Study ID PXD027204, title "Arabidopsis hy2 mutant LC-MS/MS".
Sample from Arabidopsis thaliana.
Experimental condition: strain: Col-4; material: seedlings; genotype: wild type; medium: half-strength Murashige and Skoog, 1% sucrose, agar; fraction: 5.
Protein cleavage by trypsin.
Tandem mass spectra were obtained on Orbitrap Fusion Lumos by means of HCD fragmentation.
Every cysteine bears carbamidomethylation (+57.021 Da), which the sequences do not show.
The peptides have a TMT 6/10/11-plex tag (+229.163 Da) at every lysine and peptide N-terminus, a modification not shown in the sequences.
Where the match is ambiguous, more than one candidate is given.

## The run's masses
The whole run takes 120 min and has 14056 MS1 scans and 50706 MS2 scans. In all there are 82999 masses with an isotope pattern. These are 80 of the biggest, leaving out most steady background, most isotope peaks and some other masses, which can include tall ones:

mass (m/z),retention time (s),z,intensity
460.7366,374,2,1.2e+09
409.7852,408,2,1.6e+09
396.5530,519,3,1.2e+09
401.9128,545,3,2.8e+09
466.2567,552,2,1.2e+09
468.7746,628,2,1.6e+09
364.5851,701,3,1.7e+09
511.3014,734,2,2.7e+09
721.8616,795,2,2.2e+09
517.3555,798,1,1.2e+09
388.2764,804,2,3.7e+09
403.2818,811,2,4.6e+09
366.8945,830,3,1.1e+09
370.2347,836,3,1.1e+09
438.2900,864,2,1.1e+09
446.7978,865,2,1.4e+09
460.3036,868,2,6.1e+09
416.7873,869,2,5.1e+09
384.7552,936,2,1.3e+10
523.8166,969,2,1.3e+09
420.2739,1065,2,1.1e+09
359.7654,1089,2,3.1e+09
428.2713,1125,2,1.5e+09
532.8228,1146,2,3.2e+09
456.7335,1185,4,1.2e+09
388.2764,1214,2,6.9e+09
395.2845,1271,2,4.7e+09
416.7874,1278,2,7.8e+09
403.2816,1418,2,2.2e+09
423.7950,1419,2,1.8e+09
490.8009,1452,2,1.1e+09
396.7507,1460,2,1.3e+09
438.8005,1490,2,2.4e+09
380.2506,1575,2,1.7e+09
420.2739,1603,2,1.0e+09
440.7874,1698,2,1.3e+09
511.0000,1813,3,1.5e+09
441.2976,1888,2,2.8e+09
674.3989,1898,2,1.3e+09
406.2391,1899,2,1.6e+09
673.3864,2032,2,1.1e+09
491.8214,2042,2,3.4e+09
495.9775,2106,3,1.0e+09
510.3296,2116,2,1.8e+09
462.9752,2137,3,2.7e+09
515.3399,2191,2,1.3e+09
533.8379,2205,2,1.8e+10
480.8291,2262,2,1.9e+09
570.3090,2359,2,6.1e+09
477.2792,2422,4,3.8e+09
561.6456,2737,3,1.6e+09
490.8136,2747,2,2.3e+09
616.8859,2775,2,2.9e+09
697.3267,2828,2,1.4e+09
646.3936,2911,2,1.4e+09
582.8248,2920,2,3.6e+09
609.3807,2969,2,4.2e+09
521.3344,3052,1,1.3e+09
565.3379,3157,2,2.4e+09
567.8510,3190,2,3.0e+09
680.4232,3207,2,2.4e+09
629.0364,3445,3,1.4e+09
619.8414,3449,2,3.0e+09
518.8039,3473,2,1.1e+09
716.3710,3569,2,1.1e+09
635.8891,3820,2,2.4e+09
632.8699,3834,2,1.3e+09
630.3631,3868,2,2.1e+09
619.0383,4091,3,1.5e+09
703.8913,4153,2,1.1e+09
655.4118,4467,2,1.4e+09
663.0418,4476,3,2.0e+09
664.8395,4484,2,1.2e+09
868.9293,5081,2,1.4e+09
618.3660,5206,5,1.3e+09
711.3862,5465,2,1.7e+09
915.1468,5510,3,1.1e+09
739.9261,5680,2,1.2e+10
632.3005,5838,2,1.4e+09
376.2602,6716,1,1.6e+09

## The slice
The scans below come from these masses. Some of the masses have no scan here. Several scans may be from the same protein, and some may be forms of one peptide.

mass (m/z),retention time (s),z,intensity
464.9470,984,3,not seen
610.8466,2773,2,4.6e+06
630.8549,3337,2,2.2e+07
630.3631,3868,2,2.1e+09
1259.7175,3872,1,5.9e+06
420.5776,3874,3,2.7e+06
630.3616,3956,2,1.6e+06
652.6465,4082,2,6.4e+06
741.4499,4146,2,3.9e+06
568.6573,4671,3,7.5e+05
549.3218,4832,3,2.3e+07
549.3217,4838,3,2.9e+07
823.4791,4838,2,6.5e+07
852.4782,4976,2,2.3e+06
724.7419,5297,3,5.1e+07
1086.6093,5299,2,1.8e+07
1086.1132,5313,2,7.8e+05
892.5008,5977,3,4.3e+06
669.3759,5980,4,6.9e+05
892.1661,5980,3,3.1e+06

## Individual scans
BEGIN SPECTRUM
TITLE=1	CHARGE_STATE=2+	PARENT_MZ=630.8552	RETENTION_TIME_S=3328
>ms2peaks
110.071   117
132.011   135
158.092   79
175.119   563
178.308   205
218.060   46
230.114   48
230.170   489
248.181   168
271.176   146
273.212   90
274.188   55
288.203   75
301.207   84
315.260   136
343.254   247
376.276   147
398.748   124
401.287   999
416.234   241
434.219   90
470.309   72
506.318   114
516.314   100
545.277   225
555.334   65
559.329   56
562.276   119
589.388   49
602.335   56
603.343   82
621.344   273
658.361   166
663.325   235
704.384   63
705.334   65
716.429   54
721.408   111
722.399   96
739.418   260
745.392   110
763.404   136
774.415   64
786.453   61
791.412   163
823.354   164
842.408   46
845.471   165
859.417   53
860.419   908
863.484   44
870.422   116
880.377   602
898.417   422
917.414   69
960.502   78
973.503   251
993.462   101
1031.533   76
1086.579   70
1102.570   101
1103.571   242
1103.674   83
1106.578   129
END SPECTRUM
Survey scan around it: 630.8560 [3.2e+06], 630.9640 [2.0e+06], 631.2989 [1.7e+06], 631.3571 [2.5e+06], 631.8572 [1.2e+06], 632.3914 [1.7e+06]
Best match: ADEISN(deam)IIR (99%)
Source protein: ATP synthase subunit alpha, chloroplastic (atpA, P56757)
Labelled peaks:
  175.119 y1 +R
  288.203 y2 +I
  401.287 y3 +I
  516.314 y4 +N(deam)
  603.343 y5 +S
  716.429 y6 +I
  845.471 y7 +E
  960.502 y8 +D
  301.207 b1 +A
  416.234 b2 +D
  545.277 b3 +E
  658.361 b4 +I
  745.392 b5 +S
  860.419 b6 +N(deam)
  973.503 b7 +I
  1086.579 b8 +I
  158.092 y1-NH3
  271.176 y2-NH3
  842.408 b6-H2O
  273.212 a1
  230.170 whole tag

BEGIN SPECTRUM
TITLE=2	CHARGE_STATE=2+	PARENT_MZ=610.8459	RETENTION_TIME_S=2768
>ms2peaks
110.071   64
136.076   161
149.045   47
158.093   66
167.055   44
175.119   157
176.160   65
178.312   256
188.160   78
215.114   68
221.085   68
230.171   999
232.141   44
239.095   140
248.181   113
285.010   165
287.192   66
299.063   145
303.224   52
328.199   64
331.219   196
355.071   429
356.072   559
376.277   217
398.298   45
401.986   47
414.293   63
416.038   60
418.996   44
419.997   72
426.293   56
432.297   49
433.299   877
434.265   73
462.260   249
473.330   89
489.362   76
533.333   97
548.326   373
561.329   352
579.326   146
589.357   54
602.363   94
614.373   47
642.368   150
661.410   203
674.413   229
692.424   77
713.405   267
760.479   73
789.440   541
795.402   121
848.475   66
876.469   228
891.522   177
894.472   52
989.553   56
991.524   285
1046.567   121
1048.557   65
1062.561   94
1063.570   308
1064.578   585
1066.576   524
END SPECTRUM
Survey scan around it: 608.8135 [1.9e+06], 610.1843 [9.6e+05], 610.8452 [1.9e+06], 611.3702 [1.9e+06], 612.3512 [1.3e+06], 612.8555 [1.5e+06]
Best match: PVSEAYLGR (99%)
Source protein: ATP synthase subunit alpha, chloroplastic (atpA, P56757)
Labelled peaks:
  175.119 y1 +R
  232.141 y2 +G
  579.326 y5 +AYL
  795.402 y7 +SE
  894.472 y8 +V
  426.293 b2 +PV
  642.368 b4 +SE
  713.405 b5 +A
  876.469 b6 +Y
  989.553 b7 +L
  1046.567 b8 +G
  158.093 y1-NH3
  215.114 y2-NH3
  328.199 y3-NH3
  398.298 a2
  614.373 a4
  848.475 a6
  136.076 Y immonium
  230.171 whole tag

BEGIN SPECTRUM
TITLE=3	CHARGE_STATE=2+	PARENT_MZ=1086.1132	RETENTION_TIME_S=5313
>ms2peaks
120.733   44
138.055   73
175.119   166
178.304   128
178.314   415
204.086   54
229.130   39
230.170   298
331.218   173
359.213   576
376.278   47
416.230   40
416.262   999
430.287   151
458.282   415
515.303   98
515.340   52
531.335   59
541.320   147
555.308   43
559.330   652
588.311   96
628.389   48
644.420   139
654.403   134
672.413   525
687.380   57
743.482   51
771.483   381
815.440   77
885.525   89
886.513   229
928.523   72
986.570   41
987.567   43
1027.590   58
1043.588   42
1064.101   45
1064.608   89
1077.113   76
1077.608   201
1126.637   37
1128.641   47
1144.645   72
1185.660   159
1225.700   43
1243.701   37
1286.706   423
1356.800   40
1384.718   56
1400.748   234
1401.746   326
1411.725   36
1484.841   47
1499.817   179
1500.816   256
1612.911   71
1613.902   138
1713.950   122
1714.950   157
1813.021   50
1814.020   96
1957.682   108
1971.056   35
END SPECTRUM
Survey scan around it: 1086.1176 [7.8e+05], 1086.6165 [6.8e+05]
Best match: EVTIVNTGTVLQVGDGIAR (99%)
Source protein: ATP synthase subunit alpha, chloroplastic (atpA, P56757)
Labelled peaks:
  175.119 y1 +R
  416.262 y4 +GIA
  588.311 y6 +GD
  687.380 y7 +V
  815.440 y8 +Q
  928.523 y9 +L
  1027.590 y10 +V
  1128.641 y11 +T
  1185.660 y12 +G
  1286.706 y13 +T
  1400.748 y14 +N
  1499.817 y15 +V
  1612.911 y16 +I
  1713.950 y17 +T
  359.213 b1 +E
  458.282 b2 +V
  559.330 b3 +T
  672.413 b4 +I
  771.483 b5 +V
  885.525 b6 +N
  986.570 b7 +T
  1043.588 b8 +G
  1144.645 b9 +T
  1243.701 b10 +V
  1356.800 b11 +L
  1484.841 b12 +Q
  229.130 y2-NH3
  541.320 b3-H2O
  654.403 b4-H2O
  1126.637 b9-H2O
  1225.700 b10-H2O
  331.218 a1
  430.287 a2
  531.335 a3
  644.420 a4
  743.482 a5
  1077.113 prec-H2O^2
  1077.608 prec-NH3^2
  230.170 whole tag
  987.567 b7 13C
  1401.746 y14 13C
  1500.816 y15 13C
  1714.950 y17 13C

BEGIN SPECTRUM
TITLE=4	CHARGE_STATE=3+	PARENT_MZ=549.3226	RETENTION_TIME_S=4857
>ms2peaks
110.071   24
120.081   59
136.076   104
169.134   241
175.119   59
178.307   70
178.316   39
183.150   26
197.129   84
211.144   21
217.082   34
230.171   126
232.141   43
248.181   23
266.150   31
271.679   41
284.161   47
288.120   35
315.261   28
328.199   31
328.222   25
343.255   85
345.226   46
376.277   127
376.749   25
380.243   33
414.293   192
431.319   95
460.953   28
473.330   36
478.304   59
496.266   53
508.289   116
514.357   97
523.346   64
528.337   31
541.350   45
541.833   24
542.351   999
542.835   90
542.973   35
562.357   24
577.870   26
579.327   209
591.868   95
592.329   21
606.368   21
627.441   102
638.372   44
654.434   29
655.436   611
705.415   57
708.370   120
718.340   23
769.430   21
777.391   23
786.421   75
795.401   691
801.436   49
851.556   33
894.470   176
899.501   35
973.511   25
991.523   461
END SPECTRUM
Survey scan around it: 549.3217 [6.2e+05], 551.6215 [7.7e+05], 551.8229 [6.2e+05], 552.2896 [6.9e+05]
Compared with scan 2, this peptide measures about 425.27 Da heavier. Shared peaks include scan 2's y1, y2, y5, y7 and y8. Moved by the same mass: that scan's b2 to 851.556 (b6 here).
Best match: IAQIPVSEAYLGR (99%)
Source protein: ATP synthase subunit alpha, chloroplastic (atpA, P56757)
Labelled peaks:
  175.119 y1 +R
  232.141 y2 +G
  345.226 y3 +L
  508.289 y4 +Y
  579.327 y5 +A
  708.370 y6 +E
  795.401 y7 +S
  894.470 y8 +V
  991.523 y9 +P
  496.266 y9^2
  343.255 b1 +I
  414.293 b2 +A
  542.351 b3 +Q
  655.436 b4 +I
  851.556 b6 +PV
  328.199 y3-NH3
  777.391 y7-H2O
  973.511 y9-H2O
  315.261 a1
  514.357 a3
  627.441 a4
  169.134 PV-CO internal
  183.150 IP-CO internal
  197.129 PV internal
  211.144 IP internal
  217.082 SE internal
  266.150 PVS-H2O internal
  284.161 PVS internal
  288.120 SEA internal
  136.076 Y immonium
  230.171 whole tag

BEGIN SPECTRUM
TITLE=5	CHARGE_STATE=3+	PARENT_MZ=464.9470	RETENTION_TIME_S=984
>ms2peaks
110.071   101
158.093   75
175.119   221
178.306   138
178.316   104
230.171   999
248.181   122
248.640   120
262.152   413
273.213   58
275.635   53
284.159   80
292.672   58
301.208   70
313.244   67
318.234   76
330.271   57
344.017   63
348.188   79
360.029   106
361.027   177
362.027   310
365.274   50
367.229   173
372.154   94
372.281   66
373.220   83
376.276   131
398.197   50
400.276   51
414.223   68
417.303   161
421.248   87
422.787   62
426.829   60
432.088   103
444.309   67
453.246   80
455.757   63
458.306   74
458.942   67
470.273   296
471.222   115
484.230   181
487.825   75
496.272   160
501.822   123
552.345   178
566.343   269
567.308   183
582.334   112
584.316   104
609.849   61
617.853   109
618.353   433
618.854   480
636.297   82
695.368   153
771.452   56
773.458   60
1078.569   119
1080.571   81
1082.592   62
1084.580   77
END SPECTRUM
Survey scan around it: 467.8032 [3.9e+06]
Best match: GKISASESR (98%)
Source protein: ATP synthase subunit alpha, chloroplastic (atpA, P56757)
Labelled peaks:
  175.119 y1 +R
  262.152 y2 +S
  636.297 y6
  422.787 b4^2
  458.306 b5^2 +A
  501.822 b6^2 +S
  566.343 b7^2 +E
  158.093 y1-NH3
  458.942 prec-H2O^3
  230.171 whole tag

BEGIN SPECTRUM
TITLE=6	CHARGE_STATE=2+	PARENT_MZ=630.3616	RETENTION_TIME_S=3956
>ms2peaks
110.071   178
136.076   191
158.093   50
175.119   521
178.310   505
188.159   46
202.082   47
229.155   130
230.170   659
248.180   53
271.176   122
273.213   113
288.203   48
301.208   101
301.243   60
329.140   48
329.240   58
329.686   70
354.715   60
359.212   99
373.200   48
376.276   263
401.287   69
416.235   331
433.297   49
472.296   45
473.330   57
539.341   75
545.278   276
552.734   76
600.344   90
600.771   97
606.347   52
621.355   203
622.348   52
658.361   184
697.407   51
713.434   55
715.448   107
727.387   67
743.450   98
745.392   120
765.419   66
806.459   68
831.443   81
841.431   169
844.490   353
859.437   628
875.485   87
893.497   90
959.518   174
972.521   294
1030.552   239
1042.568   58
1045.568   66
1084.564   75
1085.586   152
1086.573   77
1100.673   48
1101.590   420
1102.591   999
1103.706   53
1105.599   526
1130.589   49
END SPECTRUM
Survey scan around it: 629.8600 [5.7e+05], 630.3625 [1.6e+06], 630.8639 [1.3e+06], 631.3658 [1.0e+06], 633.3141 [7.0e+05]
Compared with scan 1, this peptide measures about 0.99 Da lighter. The peaks in common include that scan's b1, b2, b3, b4, b5, y1, y2 and y3. Moved by the same mass: that scan's b6 to 859.437, b7 to 972.521, y6 to 715.448, y7 to 844.490, y8 to 959.518.
Best match: ADEISNIIR (99%)
Source protein: ATP synthase subunit alpha, chloroplastic (atpA, P56757)
Labelled peaks:
  175.119 y1 +R
  288.203 y2 +I
  401.287 y3 +I
  715.448 y6 +ISN
  844.490 y7 +E
  959.518 y8 +D
  301.208 b1 +A
  416.235 b2 +D
  545.278 b3 +E
  658.361 b4 +I
  745.392 b5 +S
  859.437 b6 +N
  972.521 b7 +I
  158.093 y1-NH3
  271.176 y2-NH3
  727.387 b5-H2O
  841.431 b6-H2O
  273.213 a1
  831.443 a6
  621.355 prec-H2O^2
  230.170 whole tag

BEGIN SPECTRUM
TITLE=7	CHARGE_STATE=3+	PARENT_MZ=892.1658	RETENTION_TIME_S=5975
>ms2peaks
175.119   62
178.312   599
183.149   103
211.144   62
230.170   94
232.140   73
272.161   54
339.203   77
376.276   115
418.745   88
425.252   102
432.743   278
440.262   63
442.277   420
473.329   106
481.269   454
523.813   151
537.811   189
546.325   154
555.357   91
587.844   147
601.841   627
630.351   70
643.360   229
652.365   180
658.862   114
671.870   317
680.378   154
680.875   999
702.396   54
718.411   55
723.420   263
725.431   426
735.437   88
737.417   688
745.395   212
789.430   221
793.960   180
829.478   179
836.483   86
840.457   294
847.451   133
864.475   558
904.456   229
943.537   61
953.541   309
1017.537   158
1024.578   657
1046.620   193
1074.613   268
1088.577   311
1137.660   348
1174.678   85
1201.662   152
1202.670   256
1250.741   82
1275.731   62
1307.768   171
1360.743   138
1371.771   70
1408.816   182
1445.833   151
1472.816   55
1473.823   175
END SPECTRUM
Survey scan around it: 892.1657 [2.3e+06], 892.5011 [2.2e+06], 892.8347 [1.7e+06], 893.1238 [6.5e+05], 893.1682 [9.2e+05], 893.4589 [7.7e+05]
Best match: RSVYEPLQTGLIAIDSM(ox)IPIGR (99%)
Source protein: ATP synthase subunit alpha, chloroplastic (atpA, P56757)
Labelled peaks:
  175.119 y1 +R
  232.140 y2 +G
  442.277 y4 +PI
  555.357 y5 +I
  702.396 y6 +M(ox)
  789.430 y7 +S
  904.456 y8 +D
  1017.537 y9 +I
  1088.577 y10 +A
  1201.662 y11 +I
  1371.771 y13 +GL
  1472.816 y14 +T
  735.437 b4
  864.475 b5 +E
  432.743 b5^2
  481.269 b6^2 +P
  1074.613 b7 +L
  537.811 b7^2
  1202.670 b8 +Q
  601.841 b8^2
  652.365 b9^2 +T
  1360.743 b10 +G
  680.875 b10^2
  1473.823 b11 +L
  737.417 b11^2
  793.960 b12^2 +I
  829.478 b13^2 +A
  943.537 b15^2 +ID
  425.252 y4-NH3
  725.431 y7-CH4SO
  840.457 y8-CH4SO
  953.541 y9-CH4SO
  1024.578 y10-CH4SO
  1137.660 y11-CH4SO
  1250.741 y12-CH4SO
  1307.768 y13-CH4SO
  1408.816 y14-CH4SO
  718.411 b4-NH3
  847.451 b5-NH3
  643.360 b9-H2O^2
  671.870 b10-H2O^2
  836.483 a5
  1046.620 a7
  1174.678 a8
  1445.833 a11
  183.149 PL-CO internal
  211.144 PL internal
  272.161 TGL internal
  339.203 PLQ internal
  230.170 whole tag

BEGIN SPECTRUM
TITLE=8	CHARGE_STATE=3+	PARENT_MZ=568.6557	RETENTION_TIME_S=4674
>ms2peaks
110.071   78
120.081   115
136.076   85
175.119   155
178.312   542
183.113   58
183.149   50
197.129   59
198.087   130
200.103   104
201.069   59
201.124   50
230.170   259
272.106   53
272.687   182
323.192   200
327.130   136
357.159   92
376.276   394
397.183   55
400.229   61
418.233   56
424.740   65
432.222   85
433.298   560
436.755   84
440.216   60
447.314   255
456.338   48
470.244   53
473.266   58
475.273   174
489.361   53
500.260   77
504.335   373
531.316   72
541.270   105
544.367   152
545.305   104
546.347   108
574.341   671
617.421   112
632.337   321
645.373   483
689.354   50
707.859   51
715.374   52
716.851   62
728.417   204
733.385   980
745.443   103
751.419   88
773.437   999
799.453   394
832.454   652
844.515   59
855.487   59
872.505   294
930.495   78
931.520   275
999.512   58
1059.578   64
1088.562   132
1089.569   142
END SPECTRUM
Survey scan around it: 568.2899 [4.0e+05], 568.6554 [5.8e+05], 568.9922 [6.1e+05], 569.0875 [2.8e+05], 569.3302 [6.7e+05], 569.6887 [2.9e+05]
Best match: ASSVAQVVTSLQER (99%)
Source protein: ATP synthase subunit alpha, chloroplastic (atpA, P56757)
Labelled peaks:
  175.119 y1 +R
  432.222 y3 +QE
  545.305 y4 +L
  632.337 y5 +S
  733.385 y6 +T
  832.454 y7 +V
  931.520 y8 +V
  1059.578 y9 +Q
  475.273 b3 +ASS
  574.341 b4 +V
  645.373 b5 +A
  773.437 b6 +Q
  872.505 b7 +V
  715.374 y6-H2O
  546.347 a4
  745.443 a6
  844.515 a7
  183.113 VT-H2O internal
  200.103 AQ internal
  201.124 VT internal
  230.170 whole tag

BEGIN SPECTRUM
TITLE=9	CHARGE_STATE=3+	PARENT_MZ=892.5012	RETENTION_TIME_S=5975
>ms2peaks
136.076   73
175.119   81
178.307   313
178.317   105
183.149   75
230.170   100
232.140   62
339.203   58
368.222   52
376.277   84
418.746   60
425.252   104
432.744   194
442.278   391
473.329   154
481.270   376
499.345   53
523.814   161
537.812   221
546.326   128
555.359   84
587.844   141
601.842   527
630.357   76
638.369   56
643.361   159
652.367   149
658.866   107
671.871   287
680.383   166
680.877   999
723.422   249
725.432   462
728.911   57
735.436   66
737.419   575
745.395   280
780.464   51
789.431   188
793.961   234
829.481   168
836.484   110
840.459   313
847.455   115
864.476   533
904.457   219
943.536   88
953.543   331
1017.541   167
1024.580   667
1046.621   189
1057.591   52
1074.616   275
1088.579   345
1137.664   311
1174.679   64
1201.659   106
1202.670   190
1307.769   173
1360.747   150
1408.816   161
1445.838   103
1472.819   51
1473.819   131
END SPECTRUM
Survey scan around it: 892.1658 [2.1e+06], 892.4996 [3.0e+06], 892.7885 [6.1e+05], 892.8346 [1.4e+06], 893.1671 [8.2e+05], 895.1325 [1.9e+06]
Best match: RSVYEPLQTGLIAIDSM(ox)IPIGR selected as M+1 (99%)
Source protein: ATP synthase subunit alpha, chloroplastic (atpA, P56757)
Labelled peaks:
  175.119 y1 +R
  232.140 y2 +G
  442.278 y4 +PI
  555.359 y5 +I
  789.431 y7 +SM(ox)
  904.457 y8 +D
  1017.541 y9 +I
  1088.579 y10 +A
  1201.659 y11 +I
  1472.819 y14 +TGL
  735.436 b4
  368.222 b4^2
  864.476 b5 +E
  432.744 b5^2
  481.270 b6^2 +P
  1074.616 b7 +L
  537.812 b7^2
  1202.670 b8 +Q
  601.842 b8^2
  652.367 b9^2 +T
  1360.747 b10 +G
  680.877 b10^2
  1473.819 b11 +L
  737.419 b11^2
  793.961 b12^2 +I
  829.481 b13^2 +A
  943.536 b15^2 +ID
  425.252 y4-NH3
  725.432 y7-CH4SO
  840.459 y8-CH4SO
  953.543 y9-CH4SO
  1024.580 y10-CH4SO
  1137.664 y11-CH4SO
  1307.769 y13-CH4SO
  1408.816 y14-CH4SO
  847.455 b5-NH3
  1057.591 b7-NH3
  643.361 b9-H2O^2
  671.871 b10-H2O^2
  728.911 b11-NH3^2
  836.484 a5
  1046.621 a7
  1174.679 a8
  1445.838 a11
  339.203 PLQ internal
  136.076 Y immonium
  230.170 whole tag

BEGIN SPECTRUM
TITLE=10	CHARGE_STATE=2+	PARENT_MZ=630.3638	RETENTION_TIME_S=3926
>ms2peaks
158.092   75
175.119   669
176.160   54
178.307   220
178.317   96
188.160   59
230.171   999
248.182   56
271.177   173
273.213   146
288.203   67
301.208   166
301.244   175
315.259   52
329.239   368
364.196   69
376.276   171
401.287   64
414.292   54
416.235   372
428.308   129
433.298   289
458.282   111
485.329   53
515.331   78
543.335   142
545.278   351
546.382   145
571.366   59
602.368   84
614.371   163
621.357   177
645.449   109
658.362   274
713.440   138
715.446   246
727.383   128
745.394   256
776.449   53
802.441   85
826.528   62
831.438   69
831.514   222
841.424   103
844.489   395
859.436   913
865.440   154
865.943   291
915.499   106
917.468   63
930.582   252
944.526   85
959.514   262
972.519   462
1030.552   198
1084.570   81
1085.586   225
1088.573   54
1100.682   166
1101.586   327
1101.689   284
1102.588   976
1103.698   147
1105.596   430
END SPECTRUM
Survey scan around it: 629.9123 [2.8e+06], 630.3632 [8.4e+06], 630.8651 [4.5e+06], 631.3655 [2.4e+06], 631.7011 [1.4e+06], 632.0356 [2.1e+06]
Same precursor as scan 6. The peaks in common include scan 6's b6, b7, y1, y2, y3, y6, y7 and y8.
Best match: ADEISNIIR (99%)
Source protein: ATP synthase subunit alpha, chloroplastic (atpA, P56757)
Labelled peaks:
  175.119 y1 +R
  288.203 y2 +I
  401.287 y3 +I
  515.331 y4 +N
  602.368 y5 +S
  715.446 y6 +I
  844.489 y7 +E
  959.514 y8 +D
  301.208 b1 +A
  416.235 b2 +D
  545.278 b3 +E
  658.362 b4 +I
  745.394 b5 +S
  859.436 b6 +N
  972.519 b7 +I
  158.092 y1-NH3
  271.177 y2-NH3
  727.383 b5-H2O
  841.424 b6-H2O
  273.213 a1
  831.438 a6
  944.526 a7
  621.357 prec-H2O^2
  230.171 whole tag
Likely co-fragmented peptide: VVGEVLGK (2+, m/z 629.91): y1 376.276, b2 428.308, y2 433.298, b3 485.329, y3 546.382, b4 614.371, y4 645.449, b5 713.440, b6 826.528, y6 831.514, y7 930.582

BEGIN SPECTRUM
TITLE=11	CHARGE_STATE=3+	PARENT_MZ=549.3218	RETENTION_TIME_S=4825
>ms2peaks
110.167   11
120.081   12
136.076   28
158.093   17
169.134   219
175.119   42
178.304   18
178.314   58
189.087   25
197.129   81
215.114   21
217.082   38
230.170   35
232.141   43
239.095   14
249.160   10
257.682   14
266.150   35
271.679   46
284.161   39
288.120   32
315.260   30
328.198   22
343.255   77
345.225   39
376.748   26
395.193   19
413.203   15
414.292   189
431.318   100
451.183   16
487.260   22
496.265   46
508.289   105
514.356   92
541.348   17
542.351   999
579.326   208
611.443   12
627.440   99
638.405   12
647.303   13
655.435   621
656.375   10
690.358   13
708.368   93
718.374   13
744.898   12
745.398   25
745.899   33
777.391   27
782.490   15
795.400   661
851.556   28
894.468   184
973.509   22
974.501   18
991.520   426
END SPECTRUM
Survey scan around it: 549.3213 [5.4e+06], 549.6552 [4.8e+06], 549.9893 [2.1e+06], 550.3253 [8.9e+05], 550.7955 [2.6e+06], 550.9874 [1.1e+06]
The same precursor as scan 4. Recurring here: that scan's y3, y4, y5, y6, y7, y8, y9 and y9^2.
Best match: IAQIPVSEAYLGR (99%)
Source protein: ATP synthase subunit alpha, chloroplastic (atpA, P56757)
Labelled peaks:
  175.119 y1 +R
  232.141 y2 +G
  345.225 y3 +L
  508.289 y4 +Y
  579.326 y5 +A
  708.368 y6 +E
  795.400 y7 +S
  894.468 y8 +V
  991.520 y9 +P
  496.265 y9^2
  343.255 b1 +I
  414.292 b2 +A
  542.351 b3 +Q
  655.435 b4 +I
  851.556 b6 +PV
  158.093 y1-NH3
  215.114 y2-NH3
  328.198 y3-NH3
  690.358 y6-H2O
  777.391 y7-H2O
  973.509 y9-H2O
  974.501 y9-NH3
  487.260 y9-H2O^2
  638.405 b4-NH3
  315.260 a1
  514.356 a3
  627.440 a4
  169.134 PV-CO internal
  189.087 SE-CO internal
  197.129 PV internal
  217.082 SE internal
  266.150 PVS-H2O internal
  284.161 PVS internal
  288.120 SEA internal
  413.203 PVSE internal
  451.183 SEAY internal
  647.303 PVSEAY internal
  136.076 Y immonium
  230.170 whole tag

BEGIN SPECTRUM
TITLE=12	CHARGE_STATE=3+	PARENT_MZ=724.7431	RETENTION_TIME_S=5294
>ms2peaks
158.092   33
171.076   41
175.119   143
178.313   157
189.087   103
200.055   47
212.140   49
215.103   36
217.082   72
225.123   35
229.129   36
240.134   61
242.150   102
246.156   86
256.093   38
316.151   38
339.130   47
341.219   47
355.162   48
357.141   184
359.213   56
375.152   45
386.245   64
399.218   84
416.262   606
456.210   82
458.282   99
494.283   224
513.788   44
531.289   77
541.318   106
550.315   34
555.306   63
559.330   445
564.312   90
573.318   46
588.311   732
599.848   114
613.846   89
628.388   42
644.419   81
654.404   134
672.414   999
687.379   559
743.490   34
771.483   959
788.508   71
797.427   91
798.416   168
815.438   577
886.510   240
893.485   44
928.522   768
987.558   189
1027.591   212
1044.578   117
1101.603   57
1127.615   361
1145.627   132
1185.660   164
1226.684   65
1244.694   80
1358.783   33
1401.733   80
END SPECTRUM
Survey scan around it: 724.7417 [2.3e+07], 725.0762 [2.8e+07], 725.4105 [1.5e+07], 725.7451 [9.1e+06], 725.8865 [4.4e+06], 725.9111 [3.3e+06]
Relative to scan 3, the neutral mass is about 1.00 Da heavier. The peaks in common include that scan's y1, y4, y6, y7, y8, y9, y10 and y12. Moved by the same mass: that scan's b6 to 886.510, b7 to 987.558, b8 to 1044.578, b9 to 1145.627, b10 to 1244.694.
Best match: EVTIVN(deam)TGTVLQVGDGIAR (99%)
Source protein: ATP synthase subunit alpha, chloroplastic (atpA, P56757)
Labelled peaks:
  175.119 y1 +R
  246.156 y2 +A
  416.262 y4 +GI
  531.289 y5 +D
  588.311 y6 +G
  687.379 y7 +V
  815.438 y8 +Q
  928.522 y9 +L
  1027.591 y10 +V
  1185.660 y12 +GT
  1401.733 y14 +N(deam)T
  359.213 b1 +E
  458.282 b2 +V
  559.330 b3 +T
  672.414 b4 +I
  771.483 b5 +V
  886.510 b6 +N(deam)
  987.558 b7 +T
  1044.578 b8 +G
  1145.627 b9 +T
  1244.694 b10 +V
  158.092 y1-NH3
  229.129 y2-NH3
  797.427 y8-H2O
  798.416 y8-NH3
  399.218 y8-H2O^2
  541.318 b3-H2O
  654.404 b4-H2O
  1127.615 b9-H2O
  1226.684 b10-H2O
  644.419 a4
  743.490 a5
  189.087 N(deam)T-CO internal
  215.103 VN(deam) internal
  217.082 N(deam)T internal
  242.150 LQ internal
  316.151 VN(deam)T internal
  341.219 VLQ internal
  375.152 N(deam)TGT internal

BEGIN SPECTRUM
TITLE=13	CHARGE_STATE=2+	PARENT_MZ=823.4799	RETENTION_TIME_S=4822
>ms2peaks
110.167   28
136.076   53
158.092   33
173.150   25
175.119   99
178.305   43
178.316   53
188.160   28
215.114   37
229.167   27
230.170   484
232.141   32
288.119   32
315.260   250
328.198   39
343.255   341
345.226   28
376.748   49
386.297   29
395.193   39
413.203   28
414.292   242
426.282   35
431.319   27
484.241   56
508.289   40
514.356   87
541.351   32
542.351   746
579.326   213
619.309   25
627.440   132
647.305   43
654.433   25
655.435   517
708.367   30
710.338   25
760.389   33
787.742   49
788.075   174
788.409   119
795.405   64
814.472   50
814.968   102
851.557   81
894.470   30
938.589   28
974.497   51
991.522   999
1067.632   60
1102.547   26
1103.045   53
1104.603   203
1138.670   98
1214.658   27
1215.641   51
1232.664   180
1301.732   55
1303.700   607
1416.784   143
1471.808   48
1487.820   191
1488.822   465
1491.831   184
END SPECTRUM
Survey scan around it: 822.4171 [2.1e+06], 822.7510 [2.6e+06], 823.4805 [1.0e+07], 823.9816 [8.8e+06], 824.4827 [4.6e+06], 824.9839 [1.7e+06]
The same neutral mass as scan 4, in a different charge state. Recurring here: that scan's y2, y3, y4, y5, y6, y7, y8 and y9.
Best match: IAQIPVSEAYLGR (99%)
Source protein: ATP synthase subunit alpha, chloroplastic (atpA, P56757)
Labelled peaks:
  175.119 y1 +R
  232.141 y2 +G
  345.226 y3 +L
  508.289 y4 +Y
  579.326 y5 +A
  708.367 y6 +E
  795.405 y7 +S
  894.470 y8 +V
  991.522 y9 +P
  1104.603 y10 +I
  1232.664 y11 +Q
  1303.700 y12 +A
  343.255 b1 +I
  414.292 b2 +A
  542.351 b3 +Q
  655.435 b4 +I
  851.557 b6 +PV
  938.589 b7 +S
  1067.632 b8 +E
  1138.670 b9 +A
  1301.732 b10 +Y
  158.092 y1-NH3
  215.114 y2-NH3
  328.198 y3-NH3
  974.497 y9-NH3
  1214.658 y11-H2O
  1215.641 y11-NH3
  315.260 a1
  386.297 a2
  514.356 a3
  627.440 a4
  814.472 prec-H2O^2
  814.968 prec-NH3^2
  288.119 SEA internal
  413.203 PVSE internal
  484.241 PVSEA internal
  647.305 PVSEAY internal
  136.076 Y immonium
  230.170 whole tag

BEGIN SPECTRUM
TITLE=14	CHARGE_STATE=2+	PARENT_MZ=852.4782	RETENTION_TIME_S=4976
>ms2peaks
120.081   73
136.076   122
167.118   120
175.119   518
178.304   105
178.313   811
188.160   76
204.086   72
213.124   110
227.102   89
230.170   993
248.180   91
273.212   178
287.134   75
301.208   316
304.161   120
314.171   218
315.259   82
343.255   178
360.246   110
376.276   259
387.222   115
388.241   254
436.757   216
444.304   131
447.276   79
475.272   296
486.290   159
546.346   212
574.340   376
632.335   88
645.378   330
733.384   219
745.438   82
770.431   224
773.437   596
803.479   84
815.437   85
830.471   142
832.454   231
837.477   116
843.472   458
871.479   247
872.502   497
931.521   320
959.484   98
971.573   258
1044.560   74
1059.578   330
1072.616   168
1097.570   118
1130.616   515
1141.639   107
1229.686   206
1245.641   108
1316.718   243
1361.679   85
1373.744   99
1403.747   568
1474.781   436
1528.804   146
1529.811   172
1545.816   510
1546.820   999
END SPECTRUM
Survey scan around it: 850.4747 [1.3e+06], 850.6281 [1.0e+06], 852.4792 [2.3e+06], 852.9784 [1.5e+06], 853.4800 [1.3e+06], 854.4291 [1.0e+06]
Same neutral mass as scan 8, in a different charge state, but 5 min later. The peaks in common include scan 8's b6, b7, y1, y5, y6, y7, y8 and y9.
Best match: ASSVAQVVTSLQER (99%)
Source protein: ATP synthase subunit alpha, chloroplastic (atpA, P56757)
Labelled peaks:
  175.119 y1 +R
  304.161 y2 +E
  632.335 y5 +SLQ
  733.384 y6 +T
  832.454 y7 +V
  931.521 y8 +V
  1059.578 y9 +Q
  1130.616 y10 +A
  1229.686 y11 +V
  1316.718 y12 +S
  1403.747 y13 +S
  301.208 b1 +A
  388.241 b2 +S
  475.272 b3 +S
  574.340 b4 +V
  645.378 b5 +A
  773.437 b6 +Q
  872.502 b7 +V
  971.573 b8 +V
  1072.616 b9 +T
  287.134 y2-NH3
  1141.639 b10-H2O
  273.212 a1
  360.246 a2
  447.276 a3
  546.346 a4
  745.438 a6
  843.472 prec-H2O^2
  387.222 VVTS internal
  230.170 whole tag

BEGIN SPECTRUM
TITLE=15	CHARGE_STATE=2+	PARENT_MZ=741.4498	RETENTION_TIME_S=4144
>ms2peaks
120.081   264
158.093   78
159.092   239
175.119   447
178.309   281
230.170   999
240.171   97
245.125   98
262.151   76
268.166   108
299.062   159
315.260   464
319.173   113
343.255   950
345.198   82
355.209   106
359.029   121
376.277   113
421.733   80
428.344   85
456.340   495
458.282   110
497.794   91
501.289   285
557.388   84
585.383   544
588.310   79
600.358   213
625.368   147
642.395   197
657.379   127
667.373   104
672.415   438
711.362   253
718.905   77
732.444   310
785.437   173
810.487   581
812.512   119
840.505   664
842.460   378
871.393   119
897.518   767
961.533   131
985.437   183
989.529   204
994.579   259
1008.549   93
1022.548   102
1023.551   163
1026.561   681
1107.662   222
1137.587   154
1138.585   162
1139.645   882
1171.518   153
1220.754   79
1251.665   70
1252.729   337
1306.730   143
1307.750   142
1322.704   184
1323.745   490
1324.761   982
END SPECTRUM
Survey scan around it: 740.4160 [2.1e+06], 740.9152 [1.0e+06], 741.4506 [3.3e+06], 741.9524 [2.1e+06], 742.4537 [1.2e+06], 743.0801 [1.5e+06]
Best match: LIESPAPGIISR (99%)
Source protein: ATP synthase subunit alpha, chloroplastic (atpA, P56757)
Labelled peaks:
  175.119 y1 +R
  262.151 y2 +S
  642.395 y6
  810.487 y8 +PA
  897.518 y9 +S
  1026.561 y10 +E
  1139.645 y11 +I
  343.255 b1 +L
  456.340 b2 +I
  585.383 b3 +E
  672.415 b4 +S
  840.505 b6 +PA
  994.579 b8 +PG
  1107.662 b9 +I
  1220.754 b10 +I
  158.093 y1-NH3
  245.125 y2-NH3
  625.368 y6-NH3
  1008.549 y10-H2O
  315.260 a1
  428.344 a2
  557.388 a3
  812.512 a6
  732.444 prec-H2O^2
  268.166 PGI internal
  230.170 whole tag

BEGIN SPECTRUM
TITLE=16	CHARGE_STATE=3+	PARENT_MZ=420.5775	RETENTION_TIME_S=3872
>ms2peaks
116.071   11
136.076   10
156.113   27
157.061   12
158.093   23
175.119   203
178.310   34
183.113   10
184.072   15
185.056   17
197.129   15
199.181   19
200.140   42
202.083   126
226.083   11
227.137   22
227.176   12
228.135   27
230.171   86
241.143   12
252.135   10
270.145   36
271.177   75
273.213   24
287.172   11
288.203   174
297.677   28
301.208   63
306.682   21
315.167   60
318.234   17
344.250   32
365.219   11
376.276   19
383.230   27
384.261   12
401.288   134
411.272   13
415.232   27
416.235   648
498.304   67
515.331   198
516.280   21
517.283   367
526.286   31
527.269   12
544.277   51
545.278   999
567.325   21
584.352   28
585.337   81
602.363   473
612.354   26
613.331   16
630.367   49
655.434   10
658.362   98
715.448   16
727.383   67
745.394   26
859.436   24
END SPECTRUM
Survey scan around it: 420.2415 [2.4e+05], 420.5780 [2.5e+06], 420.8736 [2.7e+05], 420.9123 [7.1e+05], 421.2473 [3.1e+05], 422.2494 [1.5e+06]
Same neutral mass as scan 6, in a different charge state. Shared peaks include scan 6's b3, b4, b5, b6, y1, y2, y3 and y6.
Best match: ADEISNIIR (99%)
Source protein: ATP synthase subunit alpha, chloroplastic (atpA, P56757)
Labelled peaks:
  175.119 y1 +R
  288.203 y2 +I
  401.288 y3 +I
  515.331 y4 +N
  602.363 y5 +S
  715.448 y6 +I
  301.208 b1 +A
  416.235 b2 +D
  545.278 b3 +E
  658.362 b4 +I
  745.394 b5 +S
  859.436 b6 +N
  158.093 y1-NH3
  271.177 y2-NH3
  384.261 y3-NH3
  498.304 y4-NH3
  584.352 y5-H2O
  585.337 y5-NH3
  527.269 b3-H2O
  727.383 b5-H2O
  273.213 a1
  517.283 a3
  630.367 prec^2
  184.072 SN-H2O internal
  199.181 II-CO internal
  200.140 NI-CO internal
  202.083 SN internal
  227.176 II internal
  228.135 NI internal
  315.167 ISN internal
  230.171 whole tag

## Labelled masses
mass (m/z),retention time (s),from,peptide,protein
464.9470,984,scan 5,GKISASESR,atpA
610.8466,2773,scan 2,PVSEAYLGR,atpA
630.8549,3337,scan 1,ADEISN(deam)IIR,atpA
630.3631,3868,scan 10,ADEISNIIR,atpA
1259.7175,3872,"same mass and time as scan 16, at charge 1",ADEISNIIR,atpA
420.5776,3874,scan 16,ADEISNIIR,atpA
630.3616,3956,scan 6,ADEISNIIR,atpA
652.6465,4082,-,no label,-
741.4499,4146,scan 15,LIESPAPGIISR,atpA
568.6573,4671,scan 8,ASSVAQVVTSLQER,atpA
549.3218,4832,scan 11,IAQIPVSEAYLGR,atpA
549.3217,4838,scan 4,IAQIPVSEAYLGR,atpA
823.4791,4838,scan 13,IAQIPVSEAYLGR,atpA
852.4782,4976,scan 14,ASSVAQVVTSLQER,atpA
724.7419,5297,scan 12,EVTIVN(deam)TGTVLQVGDGIAR,atpA
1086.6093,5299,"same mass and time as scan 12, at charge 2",EVTIVN(deam)TGTVLQVGDGIAR,atpA
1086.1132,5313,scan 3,EVTIVNTGTVLQVGDGIAR,atpA
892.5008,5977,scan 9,RSVYEPLQTGLIAIDSM(ox)IPIGR selected as M+1,atpA
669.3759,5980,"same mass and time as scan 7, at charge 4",RSVYEPLQTGLIAIDSM(ox)IPIGR,atpA
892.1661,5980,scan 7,RSVYEPLQTGLIAIDSM(ox)IPIGR,atpA

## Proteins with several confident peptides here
- Scans 1, 2, 3, 4, 5, 6, 7, 8, 9, 10, 11, 12, 13, 14, 15 and 16: 8 peptides of ATP synthase subunit alpha, chloroplastic (atpA, P56757). These scans cover residues 6-14, 23-41, 95-107, 120-162 and 203-216 of its 507 residues.